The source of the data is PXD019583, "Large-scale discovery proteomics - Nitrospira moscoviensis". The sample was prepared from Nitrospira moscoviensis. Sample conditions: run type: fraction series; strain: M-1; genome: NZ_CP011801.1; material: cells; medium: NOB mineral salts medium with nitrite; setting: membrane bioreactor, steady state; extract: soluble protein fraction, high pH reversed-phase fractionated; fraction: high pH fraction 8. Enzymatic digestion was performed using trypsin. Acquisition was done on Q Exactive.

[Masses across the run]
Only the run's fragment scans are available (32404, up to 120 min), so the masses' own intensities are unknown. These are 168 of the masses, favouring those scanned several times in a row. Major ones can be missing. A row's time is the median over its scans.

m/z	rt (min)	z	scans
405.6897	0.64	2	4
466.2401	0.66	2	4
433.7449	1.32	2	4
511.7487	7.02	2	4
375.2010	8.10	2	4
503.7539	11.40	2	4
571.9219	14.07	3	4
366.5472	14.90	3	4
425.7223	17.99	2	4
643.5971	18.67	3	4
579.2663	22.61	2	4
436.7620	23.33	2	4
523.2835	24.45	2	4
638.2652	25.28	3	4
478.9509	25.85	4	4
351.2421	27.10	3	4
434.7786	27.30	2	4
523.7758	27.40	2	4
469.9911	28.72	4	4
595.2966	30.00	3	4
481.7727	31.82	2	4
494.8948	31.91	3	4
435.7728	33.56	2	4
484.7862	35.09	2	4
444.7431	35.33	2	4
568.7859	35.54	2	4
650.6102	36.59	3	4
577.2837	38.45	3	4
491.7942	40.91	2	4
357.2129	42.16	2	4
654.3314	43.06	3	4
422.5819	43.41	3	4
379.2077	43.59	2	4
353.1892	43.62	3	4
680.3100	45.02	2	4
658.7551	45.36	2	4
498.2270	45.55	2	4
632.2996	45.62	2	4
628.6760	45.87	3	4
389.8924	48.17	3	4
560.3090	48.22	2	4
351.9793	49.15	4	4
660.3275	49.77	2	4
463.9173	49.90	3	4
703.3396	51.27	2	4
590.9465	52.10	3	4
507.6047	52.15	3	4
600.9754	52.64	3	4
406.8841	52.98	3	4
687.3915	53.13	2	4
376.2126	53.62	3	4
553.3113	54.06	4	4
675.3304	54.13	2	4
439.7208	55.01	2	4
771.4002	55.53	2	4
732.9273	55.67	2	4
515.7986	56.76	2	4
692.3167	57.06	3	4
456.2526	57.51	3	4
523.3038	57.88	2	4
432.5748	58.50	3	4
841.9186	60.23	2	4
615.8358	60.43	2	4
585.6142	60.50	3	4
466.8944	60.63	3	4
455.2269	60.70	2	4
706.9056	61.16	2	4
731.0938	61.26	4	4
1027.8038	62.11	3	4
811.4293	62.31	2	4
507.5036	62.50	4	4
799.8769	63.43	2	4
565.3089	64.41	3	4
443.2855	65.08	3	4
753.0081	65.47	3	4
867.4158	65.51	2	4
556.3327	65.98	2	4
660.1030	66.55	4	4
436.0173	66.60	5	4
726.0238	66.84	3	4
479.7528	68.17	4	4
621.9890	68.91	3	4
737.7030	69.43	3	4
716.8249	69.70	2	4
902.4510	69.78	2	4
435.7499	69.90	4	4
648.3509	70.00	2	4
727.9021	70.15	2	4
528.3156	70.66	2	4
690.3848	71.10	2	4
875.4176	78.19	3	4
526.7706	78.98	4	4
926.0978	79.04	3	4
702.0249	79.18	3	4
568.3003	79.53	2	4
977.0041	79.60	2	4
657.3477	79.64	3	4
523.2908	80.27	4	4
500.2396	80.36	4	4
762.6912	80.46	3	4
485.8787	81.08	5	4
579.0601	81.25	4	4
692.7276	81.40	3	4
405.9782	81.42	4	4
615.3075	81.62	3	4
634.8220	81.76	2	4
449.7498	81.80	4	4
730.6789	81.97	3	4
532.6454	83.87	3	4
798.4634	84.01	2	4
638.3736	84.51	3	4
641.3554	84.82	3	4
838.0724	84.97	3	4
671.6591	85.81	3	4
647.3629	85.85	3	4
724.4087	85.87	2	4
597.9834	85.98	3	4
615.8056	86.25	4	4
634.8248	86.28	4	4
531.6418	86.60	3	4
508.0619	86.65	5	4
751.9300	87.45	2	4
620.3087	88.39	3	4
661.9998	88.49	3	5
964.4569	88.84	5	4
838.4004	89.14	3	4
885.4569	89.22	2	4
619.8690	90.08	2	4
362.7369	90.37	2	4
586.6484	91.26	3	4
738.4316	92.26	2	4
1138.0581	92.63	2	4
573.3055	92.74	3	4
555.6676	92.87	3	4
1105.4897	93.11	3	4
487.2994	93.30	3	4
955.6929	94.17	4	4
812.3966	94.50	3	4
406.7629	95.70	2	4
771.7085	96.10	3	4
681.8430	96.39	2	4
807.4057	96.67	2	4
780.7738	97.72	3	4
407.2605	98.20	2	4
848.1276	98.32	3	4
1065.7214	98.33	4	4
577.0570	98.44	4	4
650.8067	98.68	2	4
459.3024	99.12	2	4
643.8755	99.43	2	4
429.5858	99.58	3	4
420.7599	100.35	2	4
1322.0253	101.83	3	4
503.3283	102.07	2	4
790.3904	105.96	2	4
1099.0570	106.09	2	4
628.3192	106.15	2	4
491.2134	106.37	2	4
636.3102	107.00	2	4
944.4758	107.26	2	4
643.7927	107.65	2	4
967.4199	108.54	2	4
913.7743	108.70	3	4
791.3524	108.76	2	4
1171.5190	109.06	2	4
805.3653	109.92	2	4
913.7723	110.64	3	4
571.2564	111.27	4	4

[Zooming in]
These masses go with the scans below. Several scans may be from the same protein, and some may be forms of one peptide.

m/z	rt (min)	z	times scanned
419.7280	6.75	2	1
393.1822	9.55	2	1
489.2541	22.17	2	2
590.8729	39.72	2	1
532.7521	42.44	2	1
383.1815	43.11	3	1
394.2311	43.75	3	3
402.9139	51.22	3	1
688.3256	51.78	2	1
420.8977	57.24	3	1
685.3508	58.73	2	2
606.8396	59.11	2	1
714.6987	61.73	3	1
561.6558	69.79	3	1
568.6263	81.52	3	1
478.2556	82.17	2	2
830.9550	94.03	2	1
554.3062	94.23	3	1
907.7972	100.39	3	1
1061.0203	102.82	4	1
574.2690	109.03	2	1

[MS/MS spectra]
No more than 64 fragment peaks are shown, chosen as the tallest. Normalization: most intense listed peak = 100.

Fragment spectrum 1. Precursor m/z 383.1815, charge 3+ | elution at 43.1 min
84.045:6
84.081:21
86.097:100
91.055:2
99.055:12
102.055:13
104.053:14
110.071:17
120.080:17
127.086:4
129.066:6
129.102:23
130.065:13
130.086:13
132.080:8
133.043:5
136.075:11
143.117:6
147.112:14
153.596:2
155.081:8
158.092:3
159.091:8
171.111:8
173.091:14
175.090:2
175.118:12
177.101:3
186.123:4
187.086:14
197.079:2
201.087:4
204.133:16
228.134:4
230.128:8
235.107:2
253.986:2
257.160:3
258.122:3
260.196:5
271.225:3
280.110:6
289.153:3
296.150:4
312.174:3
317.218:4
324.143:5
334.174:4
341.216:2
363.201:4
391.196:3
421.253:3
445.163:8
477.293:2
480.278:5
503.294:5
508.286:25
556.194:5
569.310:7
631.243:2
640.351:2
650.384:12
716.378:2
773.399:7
ID: AEC[Carbamidomethyl]FHWLGK (prob. 99%)
Source protein: Polymerase nucleotidyl transferase domain-containing protein (NITMOv2_1696, A0A0K2GAX1)
Annotation:
- imm(E-H2O), 84.05
- imm(K-NH3), 84.08
- imm(L/I), 86.10
- imm(E), 102.06
- imm(H), 110.07
- imm(F), 120.08
- y1-H2O+, 129.10
- y1-NH3+, 130.09
- imm(C(cam)), 133.04
- y1+, 147.11
- imm(W), 159.09
- a2+, 173.09
- y2-H2O+, 186.12
- b2+, 201.09
- y2+, 204.13
- y3+, 317.22
- int(C[Carbamidomethyl]FH), 445.16
- y4+, 503.29
- int(C[Carbamidomethyl]FHW), 631.24
- y5+, 640.35

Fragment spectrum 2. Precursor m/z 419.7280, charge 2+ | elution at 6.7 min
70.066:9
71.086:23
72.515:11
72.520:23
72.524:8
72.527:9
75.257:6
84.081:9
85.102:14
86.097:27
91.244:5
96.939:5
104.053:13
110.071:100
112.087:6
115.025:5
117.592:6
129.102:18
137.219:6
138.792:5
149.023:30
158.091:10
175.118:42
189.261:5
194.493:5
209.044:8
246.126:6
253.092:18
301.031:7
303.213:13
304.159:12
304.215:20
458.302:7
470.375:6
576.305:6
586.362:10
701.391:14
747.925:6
ID: HDQGILR (prob. 99%)
Source protein: N5-carboxyaminoimidazole ribonucleotide synthase (purK, A0A0K2GJ53)
Annotation:
- imm(L/I), 86.10
- imm(H), 110.07
- imm(R-NH3), 112.09
- y1-NH3+, 158.09
- y1+, 175.12
- b2+, 253.09
- y4+, 458.30
- y5+, 586.36
- y6+, 701.39

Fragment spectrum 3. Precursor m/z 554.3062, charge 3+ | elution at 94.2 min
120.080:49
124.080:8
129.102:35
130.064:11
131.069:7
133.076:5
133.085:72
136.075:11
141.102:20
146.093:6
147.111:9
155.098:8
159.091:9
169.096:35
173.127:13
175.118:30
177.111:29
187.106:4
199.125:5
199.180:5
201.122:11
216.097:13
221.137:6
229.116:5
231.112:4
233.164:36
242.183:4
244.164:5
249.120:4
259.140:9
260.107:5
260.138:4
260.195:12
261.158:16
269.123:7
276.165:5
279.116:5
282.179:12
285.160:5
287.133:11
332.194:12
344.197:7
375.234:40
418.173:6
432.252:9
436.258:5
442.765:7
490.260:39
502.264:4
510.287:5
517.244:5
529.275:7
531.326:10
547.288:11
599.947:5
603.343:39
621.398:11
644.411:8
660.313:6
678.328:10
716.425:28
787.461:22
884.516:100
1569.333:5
ID: FIASQMVPAILDVTR (prob. 99%)
Source protein: DNA topoisomerase 1 (topA, A0A0K2G8P4)
Annotation:
- imm(F), 120.08
- int(PA-CO), 141.10
- int(PA), 169.10
- int(VT-CO), 173.13
- y1+, 175.12
- int(VT), 201.12
- int(SQ), 216.10
- int(LD), 229.12
- a2+, 233.16
- y2-NH3+, 259.14
- int(QM), 260.11
- b2+, 261.16
- int(ASQ-H2O), 269.12
- y2+, 276.17
- int(PAI), 282.18
- int(ASQ), 287.13
- b3+, 332.19
- y3+, 375.23
- int(ASQM), 418.17
- y8++, 442.77
- y4+, 490.26
- int(PAILD), 510.29
- b5-H2O+, 529.28
- b5+, 547.29
- y5+, 603.34
- b6-H2O+, 660.31
- b6+, 678.33
- y6+, 716.43
- y7+, 787.46
- y8+, 884.52

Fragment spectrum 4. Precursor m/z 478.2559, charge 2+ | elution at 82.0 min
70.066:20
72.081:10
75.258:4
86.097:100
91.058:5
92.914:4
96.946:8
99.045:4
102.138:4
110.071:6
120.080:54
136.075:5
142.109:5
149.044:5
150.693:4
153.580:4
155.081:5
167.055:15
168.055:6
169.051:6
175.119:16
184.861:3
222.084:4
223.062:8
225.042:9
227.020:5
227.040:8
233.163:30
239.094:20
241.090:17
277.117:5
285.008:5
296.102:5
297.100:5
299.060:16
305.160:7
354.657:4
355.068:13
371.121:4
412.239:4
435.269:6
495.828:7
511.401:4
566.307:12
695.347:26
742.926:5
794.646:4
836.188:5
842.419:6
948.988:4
ID: LFEMLFR (prob. 99%)
Source protein: 7,8-dihydroneopterin aldolase (NITMOv2_1436, A0A0K2GA86)
Annotation:
- imm(L/I), 86.10
- imm(F), 120.08
- y1+, 175.12
- a2+, 233.16
- int(FE), 277.12
- y2-NH3+, 305.16
- y3+, 435.27
- y4+, 566.31
- y5+, 695.35
- y6+, 842.42

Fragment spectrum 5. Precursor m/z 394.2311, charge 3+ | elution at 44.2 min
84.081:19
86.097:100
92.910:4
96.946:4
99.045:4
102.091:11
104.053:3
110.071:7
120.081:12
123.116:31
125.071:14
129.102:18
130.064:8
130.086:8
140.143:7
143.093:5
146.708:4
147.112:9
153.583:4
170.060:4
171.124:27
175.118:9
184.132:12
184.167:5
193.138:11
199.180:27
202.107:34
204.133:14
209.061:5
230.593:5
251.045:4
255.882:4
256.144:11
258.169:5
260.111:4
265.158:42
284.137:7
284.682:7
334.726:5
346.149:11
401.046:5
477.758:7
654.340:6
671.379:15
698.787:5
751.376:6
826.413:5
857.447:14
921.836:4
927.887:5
ID: ILPWVRPDGK (prob. 99%)
Source protein: S-adenosylmethionine synthase (metK, A0A0K2G880)
Annotation:
- imm(K-NH3), 84.08
- imm(L/I), 86.10
- y1-H2O+, 129.10
- y1-NH3+, 130.09
- y1+, 147.11
- a2+, 199.18
- y2+, 204.13
- y8++, 477.76
- y6+, 671.38

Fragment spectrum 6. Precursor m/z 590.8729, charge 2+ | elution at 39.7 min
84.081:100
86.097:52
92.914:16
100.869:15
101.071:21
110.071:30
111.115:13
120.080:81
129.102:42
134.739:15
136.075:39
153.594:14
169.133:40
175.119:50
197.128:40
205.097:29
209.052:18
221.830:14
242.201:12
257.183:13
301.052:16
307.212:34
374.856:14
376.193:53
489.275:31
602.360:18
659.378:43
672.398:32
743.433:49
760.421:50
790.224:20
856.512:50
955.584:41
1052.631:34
ID: KPVIAAELIAR (prob. 99%)
Source protein: Putative Response regulator, CheY-like (NITMOv2_2130, A0A0K2GD68)
Annotation:
- imm(K-NH3), 84.08
- imm(L/I), 86.10
- y1+, 175.12
- b3-H2O+, 307.21
- y6+, 672.40
- y7+, 743.43
- y8+, 856.51
- y9+, 955.58
- y10+, 1052.63
Another precursor seems to contribute: FGSQTGLLGSGR (2+), giving b2+ 205.10, y4+ 376.19, y5+ 489.28, y6+ 602.36, y7+ 659.38, y8+ 760.42

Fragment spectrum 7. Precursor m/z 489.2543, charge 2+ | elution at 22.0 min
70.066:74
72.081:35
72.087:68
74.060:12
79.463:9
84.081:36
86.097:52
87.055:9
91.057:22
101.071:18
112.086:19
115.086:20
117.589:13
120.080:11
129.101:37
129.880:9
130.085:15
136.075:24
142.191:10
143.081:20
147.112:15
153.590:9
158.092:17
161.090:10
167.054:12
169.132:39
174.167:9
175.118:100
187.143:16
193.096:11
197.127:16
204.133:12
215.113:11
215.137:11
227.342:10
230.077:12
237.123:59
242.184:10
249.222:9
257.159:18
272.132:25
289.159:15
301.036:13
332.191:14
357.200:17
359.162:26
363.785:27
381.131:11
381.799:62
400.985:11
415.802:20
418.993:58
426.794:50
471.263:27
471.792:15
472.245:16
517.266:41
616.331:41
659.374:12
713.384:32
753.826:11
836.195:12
ID: TYPVVENR (prob. 99%)
Source protein: N5-carboxyaminoimidazole ribonucleotide synthase (purK, A0A0K2GJ53)
Annotation:
- imm(P), 70.07
- imm(V), 72.08
- a1+, 74.06
- imm(N), 87.06
- imm(R-NH3), 112.09
- imm(Y), 136.08
- y1-NH3+, 158.09
- y1+, 175.12
- a2+, 237.12
- y2-NH3+, 272.13
- y2+, 289.16
- y6++, 357.20
- y4+, 517.27
- y5+, 616.33
- y6+, 713.38

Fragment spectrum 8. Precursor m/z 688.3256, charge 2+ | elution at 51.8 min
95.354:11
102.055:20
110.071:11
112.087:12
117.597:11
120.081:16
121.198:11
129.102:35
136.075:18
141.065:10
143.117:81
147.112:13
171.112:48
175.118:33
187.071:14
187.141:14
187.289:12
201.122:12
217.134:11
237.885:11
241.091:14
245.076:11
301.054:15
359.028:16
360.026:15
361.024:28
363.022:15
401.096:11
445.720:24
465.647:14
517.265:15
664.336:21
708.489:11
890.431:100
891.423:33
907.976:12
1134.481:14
ID: GIADEPEFEVNR (prob. 90%)
Source protein: Uncharacterized protein (NITMOv2_2517, A0A0K2GDA5)
Annotation:
- imm(E), 102.06
- imm(R-NH3), 112.09
- imm(F), 120.08
- a2+, 143.12
- b2+, 171.11
- y1+, 175.12
- int(AD), 187.07
- int(DE), 245.08
- y7++, 445.72
- y4+, 517.27
- y5+, 664.34
- y7+, 890.43

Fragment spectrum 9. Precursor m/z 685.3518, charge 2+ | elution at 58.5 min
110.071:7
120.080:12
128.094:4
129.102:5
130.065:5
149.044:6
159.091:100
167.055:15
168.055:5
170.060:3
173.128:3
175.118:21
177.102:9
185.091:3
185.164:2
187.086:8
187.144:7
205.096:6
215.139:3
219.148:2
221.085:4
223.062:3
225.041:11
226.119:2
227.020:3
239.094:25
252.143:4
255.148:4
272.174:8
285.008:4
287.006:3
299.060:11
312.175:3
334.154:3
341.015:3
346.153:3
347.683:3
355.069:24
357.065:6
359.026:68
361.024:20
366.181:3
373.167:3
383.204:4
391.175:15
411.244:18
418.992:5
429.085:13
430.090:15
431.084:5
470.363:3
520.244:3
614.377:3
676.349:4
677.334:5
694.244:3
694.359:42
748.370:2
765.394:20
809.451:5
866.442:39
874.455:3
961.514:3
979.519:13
ID: GFWLTAPADVHR (prob. 99%)
Source protein: Polymerase nucleotidyl transferase domain-containing protein (NITMOv2_1696, A0A0K2GAX1)
Annotation:
- imm(H), 110.07
- imm(F), 120.08
- imm(W), 159.09
- y1+, 175.12
- a2+, 177.10
- b2-H2O+, 187.09
- int(LT-CO), 187.14
- b2+, 205.10
- int(LT), 215.14
- y2+, 312.18
- int(FW), 334.15
- y6++, 347.68
- b3-H2O+, 373.17
- y7++, 383.20
- b3+, 391.18
- y3+, 411.24
- y6-NH3+, 677.33
- y6+, 694.36
- y7-NH3+, 748.37
- y7+, 765.39
- y8+, 866.44
- y9-H2O+, 961.51
- y9+, 979.52

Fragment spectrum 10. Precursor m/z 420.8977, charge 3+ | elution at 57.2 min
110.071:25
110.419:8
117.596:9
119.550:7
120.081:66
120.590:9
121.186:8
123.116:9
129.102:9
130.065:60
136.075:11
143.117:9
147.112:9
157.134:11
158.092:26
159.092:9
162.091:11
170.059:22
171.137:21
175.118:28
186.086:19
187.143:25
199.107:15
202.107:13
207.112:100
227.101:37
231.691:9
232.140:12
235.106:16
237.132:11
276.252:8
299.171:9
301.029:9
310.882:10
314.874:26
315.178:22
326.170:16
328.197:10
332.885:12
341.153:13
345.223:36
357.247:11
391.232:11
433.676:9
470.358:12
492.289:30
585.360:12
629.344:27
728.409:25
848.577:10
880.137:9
ID: SFNAIVHFVAR (prob. 99%)
Source protein: Uncharacterized protein (NITMOv2_2517, A0A0K2GDA5)
Annotation:
- imm(H), 110.07
- imm(F), 120.08
- y1-NH3+, 158.09
- y1+, 175.12
- int(NA), 186.09
- a2+, 207.11
- b2+, 235.11
- int(VH), 237.13
- int(NAI), 299.17
- y5++, 315.18
- y3-NH3+, 328.20
- y3+, 345.22
- y4+, 492.29
- y5+, 629.34
- y6+, 728.41

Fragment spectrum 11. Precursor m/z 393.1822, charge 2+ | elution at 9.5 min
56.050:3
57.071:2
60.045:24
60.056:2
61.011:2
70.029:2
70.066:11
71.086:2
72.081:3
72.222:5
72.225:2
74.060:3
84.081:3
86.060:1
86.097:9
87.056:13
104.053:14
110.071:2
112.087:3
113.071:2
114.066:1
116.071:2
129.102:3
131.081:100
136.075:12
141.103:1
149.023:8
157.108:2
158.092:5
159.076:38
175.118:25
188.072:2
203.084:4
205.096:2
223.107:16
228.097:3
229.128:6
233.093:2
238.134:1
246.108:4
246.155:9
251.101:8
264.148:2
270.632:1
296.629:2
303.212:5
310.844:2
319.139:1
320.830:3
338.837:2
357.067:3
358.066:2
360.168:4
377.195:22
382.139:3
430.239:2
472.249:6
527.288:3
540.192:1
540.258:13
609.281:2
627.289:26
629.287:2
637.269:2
ID: SASYMAR (prob. 99%)
Source protein: S-adenosylmethionine synthase (metK, A0A0K2G880)
Annotation:
- a1+, 60.05
- imm(M), 104.05
- imm(R-NH3), 112.09
- a2+, 131.08
- imm(Y), 136.08
- y1-H2O+, 157.11
- y1-NH3+, 158.09
- b2+, 159.08
- y1+, 175.12
- int(MA), 203.08
- int(SY-CO), 223.11
- b3-H2O+, 228.10
- y2-NH3+, 229.13
- int(SY-H2O), 233.09
- b3+, 246.11
- y2+, 246.16
- int(SY), 251.10
- y4++, 270.63
- y3-NH3+, 360.17
- y3+, 377.20
- int(SYM), 382.14
- y4+, 540.26
- y5-H2O+, 609.28
- y5+, 627.29

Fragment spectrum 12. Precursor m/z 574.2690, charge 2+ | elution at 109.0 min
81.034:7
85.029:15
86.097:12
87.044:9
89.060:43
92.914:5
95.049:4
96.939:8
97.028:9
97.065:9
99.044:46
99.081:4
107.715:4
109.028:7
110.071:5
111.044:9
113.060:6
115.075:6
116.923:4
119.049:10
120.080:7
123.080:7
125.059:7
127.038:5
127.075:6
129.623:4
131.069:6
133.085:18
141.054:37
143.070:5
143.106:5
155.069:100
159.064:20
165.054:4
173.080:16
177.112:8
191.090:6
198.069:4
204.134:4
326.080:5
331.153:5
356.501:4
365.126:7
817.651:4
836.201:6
ID: AEC[Carbamidomethyl]FHWLGK (prob. 60%)
Source protein: Polymerase nucleotidyl transferase domain-containing protein (NITMOv2_1696, A0A0K2GAX1), if the peptide is right
Annotation:
- imm(L/I), 86.10
- imm(H), 110.07
- imm(F), 120.08
- y2+, 204.13

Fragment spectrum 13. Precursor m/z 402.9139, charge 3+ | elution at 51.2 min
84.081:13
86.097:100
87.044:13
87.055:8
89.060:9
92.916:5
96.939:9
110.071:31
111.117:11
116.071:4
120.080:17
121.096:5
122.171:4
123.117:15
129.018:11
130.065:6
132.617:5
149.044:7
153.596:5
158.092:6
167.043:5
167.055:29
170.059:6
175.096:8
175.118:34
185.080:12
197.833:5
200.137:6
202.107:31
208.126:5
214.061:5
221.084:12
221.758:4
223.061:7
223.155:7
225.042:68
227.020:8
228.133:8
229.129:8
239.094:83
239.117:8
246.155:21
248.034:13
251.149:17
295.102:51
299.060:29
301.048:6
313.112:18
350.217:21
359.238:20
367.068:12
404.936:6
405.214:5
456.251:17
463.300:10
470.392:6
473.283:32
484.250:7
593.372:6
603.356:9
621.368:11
ID: VLHLSALNLAR (prob. 99%)
Source protein: Uncharacterized protein (NITMOv2_2517, A0A0K2GDA5)
Annotation:
- imm(L/I), 86.10
- imm(N), 87.06
- imm(H), 110.07
- y1-NH3+, 158.09
- y1+, 175.12
- y2-NH3+, 229.13
- y2+, 246.16
- b3+, 350.22
- y3+, 359.24
- y4-NH3+, 456.25
- b4+, 463.30
- y4+, 473.28
- a6+, 593.37
- b6-H2O+, 603.36
- b6+, 621.37

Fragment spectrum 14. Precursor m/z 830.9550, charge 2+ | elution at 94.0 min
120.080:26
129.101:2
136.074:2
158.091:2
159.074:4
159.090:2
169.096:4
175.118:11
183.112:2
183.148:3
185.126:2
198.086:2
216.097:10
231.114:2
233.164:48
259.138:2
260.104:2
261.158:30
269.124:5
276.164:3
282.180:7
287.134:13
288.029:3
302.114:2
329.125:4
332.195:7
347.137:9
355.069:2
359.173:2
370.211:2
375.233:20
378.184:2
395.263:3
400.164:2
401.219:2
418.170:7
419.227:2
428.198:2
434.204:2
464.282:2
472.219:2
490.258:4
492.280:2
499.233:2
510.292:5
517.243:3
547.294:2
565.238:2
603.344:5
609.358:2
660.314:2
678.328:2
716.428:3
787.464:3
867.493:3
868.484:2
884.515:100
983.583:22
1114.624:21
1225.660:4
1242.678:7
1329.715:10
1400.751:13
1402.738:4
Same neutral mass as scan 3, in a different charge state and at about the same time. Shared peaks include that scan's y1+, y2+, y3+, y4+, y5+, y6+, y7+ and y8+.
ID: FIASQMVPAILDVTR (prob. 99%)
Source protein: DNA topoisomerase 1 (topA, A0A0K2G8P4)
Annotation:
- imm(F), 120.08
- y1-NH3+, 158.09
- int(AS), 159.07
- int(PA), 169.10
- y1+, 175.12
- int(IA), 185.13
- int(SQ-H2O), 198.09
- int(SQ), 216.10
- int(MV), 231.11
- a2+, 233.16
- y2-NH3+, 259.14
- int(QM), 260.10
- b2+, 261.16
- int(ASQ-H2O), 269.12
- y2+, 276.16
- int(PAI), 282.18
- int(ASQ), 287.13
- int(SQM-H2O), 329.13
- b3+, 332.20
- int(SQM), 347.14
- int(QMV), 359.17
- y3+, 375.23
- int(PAIL), 395.26
- b4-H2O+, 401.22
- int(ASQM), 418.17
- b4+, 419.23
- y4+, 490.26
- int(PAILD), 510.29
- y5+, 603.34
- int(PAILDV), 609.36
- b6-H2O+, 660.31
- b6+, 678.33
- y6+, 716.43
- y7+, 787.46
- y8-NH3+, 867.49
- y8+, 884.52
- y9+, 983.58
- y10+, 1114.62
- y11-NH3+, 1225.66
- y11+, 1242.68
- y12+, 1329.72
- y13+, 1400.75

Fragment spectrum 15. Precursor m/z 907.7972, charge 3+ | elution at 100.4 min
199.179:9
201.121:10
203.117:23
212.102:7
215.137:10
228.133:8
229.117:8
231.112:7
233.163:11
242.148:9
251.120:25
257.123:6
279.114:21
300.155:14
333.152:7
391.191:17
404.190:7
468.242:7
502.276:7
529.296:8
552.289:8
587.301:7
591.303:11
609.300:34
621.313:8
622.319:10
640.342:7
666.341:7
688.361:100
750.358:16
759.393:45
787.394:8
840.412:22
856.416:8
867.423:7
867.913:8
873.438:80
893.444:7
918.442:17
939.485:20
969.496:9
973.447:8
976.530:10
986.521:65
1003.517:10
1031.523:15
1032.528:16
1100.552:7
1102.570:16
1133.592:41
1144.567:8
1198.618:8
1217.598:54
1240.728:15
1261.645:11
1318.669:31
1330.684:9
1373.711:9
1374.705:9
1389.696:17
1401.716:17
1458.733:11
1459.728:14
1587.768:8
ID: FMVSREPALADLAGQFLNAPSLSER at M+2 (prob. 99%)
Source protein: Polymerase nucleotidyl transferase domain-containing protein (NITMOv2_1696, A0A0K2GAX1)
Annotation:
- int(SL), 201.12
- int(LN), 228.13
- int(DL), 229.12
- int(LAG), 242.15
- a2+, 251.12
- int(AGQ), 257.12
- b2+, 279.11
- int(LAD), 300.16
- int(GQF), 333.15
- y3+, 391.19
- int(AGQF), 404.19
- int(PALAD), 468.24
- y5+, 591.30
- b11++, 609.30
- b5+, 621.31
- y11-H2O++, 622.32
- y6+, 688.36
- b6+, 750.36
- y7+, 759.39
- y8-NH3+, 856.42
- b16++, 867.42
- y8+, 873.44
- b8+, 918.44
- y9-NH3+, 969.50
- y9+, 986.52
- b9+, 1031.52
- b9+ isotope, 1032.53
- b10+, 1102.57
- y10+, 1133.59
- b11+, 1217.60
- y11+, 1261.65
- y12+, 1318.67
- b12+, 1330.68
- a13+, 1373.71
- a13+ isotope, 1374.71
- y13+, 1389.70
- b13+, 1401.72
- b14+, 1458.73
- b14+ isotope, 1459.73

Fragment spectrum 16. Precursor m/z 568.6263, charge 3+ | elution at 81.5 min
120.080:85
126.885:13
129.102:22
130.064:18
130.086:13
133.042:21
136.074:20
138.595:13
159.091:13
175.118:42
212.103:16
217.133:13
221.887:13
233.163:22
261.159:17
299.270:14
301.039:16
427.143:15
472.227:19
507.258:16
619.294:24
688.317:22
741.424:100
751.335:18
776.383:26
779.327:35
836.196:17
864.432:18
ID: RWEFC[Carbamidomethyl]LAPNELLR (prob. 90%)
Source protein: 7,8-dihydroneopterin aldolase (NITMOv2_1436, A0A0K2GA86)
Annotation:
- imm(F), 120.08
- imm(C(cam)), 133.04
- imm(W), 159.09
- y1+, 175.12
- int(PN), 212.10
- b3+, 472.23
- b4+, 619.29
- y6+, 741.42
- a5+, 751.34
- b5+, 779.33

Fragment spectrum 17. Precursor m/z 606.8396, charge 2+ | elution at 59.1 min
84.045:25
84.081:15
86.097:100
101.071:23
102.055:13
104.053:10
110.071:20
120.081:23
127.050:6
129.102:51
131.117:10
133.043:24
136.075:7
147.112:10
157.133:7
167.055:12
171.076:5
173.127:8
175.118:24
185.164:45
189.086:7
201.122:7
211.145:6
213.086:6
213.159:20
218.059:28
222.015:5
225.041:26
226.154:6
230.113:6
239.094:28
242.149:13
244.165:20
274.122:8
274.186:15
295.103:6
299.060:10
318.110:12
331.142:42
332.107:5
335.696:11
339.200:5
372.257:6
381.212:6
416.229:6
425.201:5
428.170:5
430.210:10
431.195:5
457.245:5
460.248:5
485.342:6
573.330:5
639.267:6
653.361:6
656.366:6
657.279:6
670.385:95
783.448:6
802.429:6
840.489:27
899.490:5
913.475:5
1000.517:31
ID: VLC[Carbamidomethyl]GLPLGEVR (prob. 99%)
Source protein: N5-carboxyaminoimidazole ribonucleotide synthase (purK, A0A0K2GJ53)
Annotation:
- imm(E-H2O), 84.05
- imm(L/I), 86.10
- imm(E), 102.06
- imm(C(cam)), 133.04
- y1+, 175.12
- a2+, 185.16
- b2+, 213.16
- y2+, 274.19
- int(LC[Carbamidomethyl]G), 331.14
- y6++, 335.70
- b4+, 430.21
- y4+, 460.25
- y5+, 573.33
- y6-NH3+, 653.36
- y6+, 670.39
- y8+, 840.49
- y9+, 1000.52

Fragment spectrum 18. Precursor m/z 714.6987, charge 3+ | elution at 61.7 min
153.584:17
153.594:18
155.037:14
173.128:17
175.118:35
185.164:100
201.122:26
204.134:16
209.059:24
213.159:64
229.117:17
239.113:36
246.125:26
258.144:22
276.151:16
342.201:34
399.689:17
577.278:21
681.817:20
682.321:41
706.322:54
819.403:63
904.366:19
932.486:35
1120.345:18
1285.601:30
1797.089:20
ID: LVEVGTEKDTHLLEAMAER at M+1 (prob. 90%)
Source protein: 7,8-dihydroneopterin aldolase (NITMOv2_1436, A0A0K2GA86)
Annotation:
- y1+, 175.12
- a2+, 185.16
- int(VE-CO), 201.12
- b2+, 213.16
- int(VE), 229.12
- int(TH), 239.11
- int(EK), 258.14
- b3+, 342.20
- y5+, 577.28
- y6+, 706.32
- y7+, 819.40
- y8+, 932.49
- y11+, 1285.60

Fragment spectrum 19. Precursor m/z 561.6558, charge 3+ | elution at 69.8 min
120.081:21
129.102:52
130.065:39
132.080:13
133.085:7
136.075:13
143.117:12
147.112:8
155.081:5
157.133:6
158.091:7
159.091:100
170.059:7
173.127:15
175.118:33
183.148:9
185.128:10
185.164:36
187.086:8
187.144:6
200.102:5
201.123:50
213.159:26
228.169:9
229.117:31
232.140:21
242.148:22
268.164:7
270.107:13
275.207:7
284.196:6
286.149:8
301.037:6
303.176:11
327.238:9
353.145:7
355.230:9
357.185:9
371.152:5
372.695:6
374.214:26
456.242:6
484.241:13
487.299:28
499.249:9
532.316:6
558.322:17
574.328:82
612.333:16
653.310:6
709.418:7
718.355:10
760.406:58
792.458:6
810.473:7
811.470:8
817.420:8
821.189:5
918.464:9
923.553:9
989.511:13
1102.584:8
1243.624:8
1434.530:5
ID: VLVKPGDTLWSLAQR (prob. 99%)
Source protein: LysM domain-containing protein (NITMOv2_3366, A0A0K2GFM2)
Annotation:
- int(PG), 155.08
- int(LA-CO), 157.13
- y1-NH3+, 158.09
- imm(W), 159.09
- int(SL-CO), 173.13
- y1+, 175.12
- int(LA), 185.13
- a2+, 185.16
- int(AQ), 200.10
- int(SL), 201.12
- b2+, 213.16
- int(VK), 228.17
- int(PGD), 270.11
- y2-NH3+, 286.15
- y2+, 303.18
- y3-NH3+, 357.19
- int(PGDT), 371.15
- y3+, 374.21
- int(PGDTL), 484.24
- y4+, 487.30
- y5+, 574.33
- b7+, 709.42
- y6+, 760.41
- b8+, 810.47
- b9+, 923.55
- y11+, 1243.62
Another precursor seems to contribute: VELAGILATVC[Carbamidomethyl]PADKK (3+), giving y1+ 147.11, b2+ 229.12, y2+ 275.21, y5+ 558.32, y6+ 718.36, y7+ 817.42, y8+ 918.46, y9+ 989.51, y10+ 1102.58

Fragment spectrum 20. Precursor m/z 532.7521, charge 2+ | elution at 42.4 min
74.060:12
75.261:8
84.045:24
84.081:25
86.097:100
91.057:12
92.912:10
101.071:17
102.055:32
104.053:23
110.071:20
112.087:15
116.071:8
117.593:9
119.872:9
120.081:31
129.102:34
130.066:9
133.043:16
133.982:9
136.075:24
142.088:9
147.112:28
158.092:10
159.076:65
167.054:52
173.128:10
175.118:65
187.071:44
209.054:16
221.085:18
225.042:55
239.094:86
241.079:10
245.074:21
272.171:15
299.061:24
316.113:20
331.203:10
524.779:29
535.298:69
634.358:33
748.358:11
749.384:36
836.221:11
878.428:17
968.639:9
ID: DAEDVGFGVR (prob. 99%)
Source protein: TldD/PmbA family protein (NITMOv2_4831, A0A0K2GK14)
Annotation:
- imm(E-H2O), 84.05
- imm(E), 102.06
- imm(R-NH3), 112.09
- imm(F), 120.08
- y1-NH3+, 158.09
- a2+, 159.08
- y1+, 175.12
- b2+, 187.07
- b3+, 316.11
- y3+, 331.20
- y5+, 535.30
- y6+, 634.36
- y7+, 749.38
- y8+, 878.43

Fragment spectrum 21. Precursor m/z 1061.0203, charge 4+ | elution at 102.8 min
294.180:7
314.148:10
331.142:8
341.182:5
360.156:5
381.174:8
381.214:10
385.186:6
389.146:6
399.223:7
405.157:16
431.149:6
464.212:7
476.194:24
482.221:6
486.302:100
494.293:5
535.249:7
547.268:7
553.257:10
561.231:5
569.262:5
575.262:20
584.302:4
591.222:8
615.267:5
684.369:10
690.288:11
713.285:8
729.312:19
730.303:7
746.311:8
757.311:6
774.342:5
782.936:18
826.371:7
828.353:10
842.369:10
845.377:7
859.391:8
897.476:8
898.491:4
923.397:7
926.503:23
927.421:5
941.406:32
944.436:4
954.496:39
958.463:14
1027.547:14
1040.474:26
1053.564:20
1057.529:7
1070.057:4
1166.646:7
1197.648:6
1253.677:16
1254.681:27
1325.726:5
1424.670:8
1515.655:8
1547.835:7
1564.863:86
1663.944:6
ID: no confident match

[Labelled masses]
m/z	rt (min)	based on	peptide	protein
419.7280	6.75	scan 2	HDQGILR	purK
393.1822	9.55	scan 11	SASYMAR	metK
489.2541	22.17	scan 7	TYPVVENR	purK
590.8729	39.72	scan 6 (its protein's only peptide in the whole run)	KPVIAAELIAR	Putative Response regulator, CheY-like (A0A0K2GD68) (rests on one peptide)
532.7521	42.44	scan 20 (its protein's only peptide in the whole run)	DAEDVGFGVR	TldD/PmbA family protein (A0A0K2GK14) (rests on one peptide)
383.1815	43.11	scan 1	AEC[Carbamidomethyl]FHWLGK	Polymerase nucleotidyl transferase domain-containing protein (A0A0K2GAX1)
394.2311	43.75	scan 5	ILPWVRPDGK	metK
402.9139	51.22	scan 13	VLHLSALNLAR	Uncharacterized protein (A0A0K2GDA5)
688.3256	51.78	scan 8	GIADEPEFEVNR	Uncharacterized protein (A0A0K2GDA5)
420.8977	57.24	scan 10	SFNAIVHFVAR	Uncharacterized protein (A0A0K2GDA5)
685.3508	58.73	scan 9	GFWLTAPADVHR	Polymerase nucleotidyl transferase domain-containing protein (A0A0K2GAX1)
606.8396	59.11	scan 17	VLC[Carbamidomethyl]GLPLGEVR	purK
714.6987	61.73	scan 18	LVEVGTEKDTHLLEAMAER at M+1	7,8-dihydroneopterin aldolase (A0A0K2GA86)
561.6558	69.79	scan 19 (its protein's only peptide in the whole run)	VLVKPGDTLWSLAQR	LysM domain-containing protein (A0A0K2GFM2) (rests on one peptide)
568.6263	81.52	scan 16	RWEFC[Carbamidomethyl]LAPNELLR	7,8-dihydroneopterin aldolase (A0A0K2GA86)
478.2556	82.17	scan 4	LFEMLFR	7,8-dihydroneopterin aldolase (A0A0K2GA86)
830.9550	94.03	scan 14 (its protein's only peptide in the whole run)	FIASQMVPAILDVTR	topA (rests on one peptide)
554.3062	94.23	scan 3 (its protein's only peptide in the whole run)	FIASQMVPAILDVTR	topA (rests on one peptide)
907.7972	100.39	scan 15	FMVSREPALADLAGQFLNAPSLSER at M+2	Polymerase nucleotidyl transferase domain-containing protein (A0A0K2GAX1)
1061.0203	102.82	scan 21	unassigned	-
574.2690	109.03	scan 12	AEC[Carbamidomethyl]FHWLGK (uncertain)	Polymerase nucleotidyl transferase domain-containing protein (A0A0K2GAX1), if the peptide is right

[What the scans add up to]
- Scans 1, 9 and 15: 3 peptides of Polymerase nucleotidyl transferase domain-containing protein (NITMOv2_1696, A0A0K2GAX1). These scans cover residues 163-171 and 202-238 of its 260 residues. Scan 12 may belong here too.
- Scans 2, 7 and 17: 3 peptides of N5-carboxyaminoimidazole ribonucleotide synthase (purK, A0A0K2GJ53). These scans cover residues 201-215 and 291-301 of its 377 residues.
- Scans 4, 16 and 18: 3 peptides of 7,8-dihydroneopterin aldolase (NITMOv2_1436, A0A0K2GA86). These scans cover residues 61-86 and 260-272 of its 310 residues.
- Scans 5 and 11: 2 peptides of S-adenosylmethionine synthase (metK, A0A0K2G880). These scans cover residues 153-162 and 271-277 of its 382 residues.
- Scans 8, 10 and 13: 3 peptides of Uncharacterized protein (NITMOv2_2517, A0A0K2GDA5). These scans cover residues 204-214 and 318-340 of its 426 residues.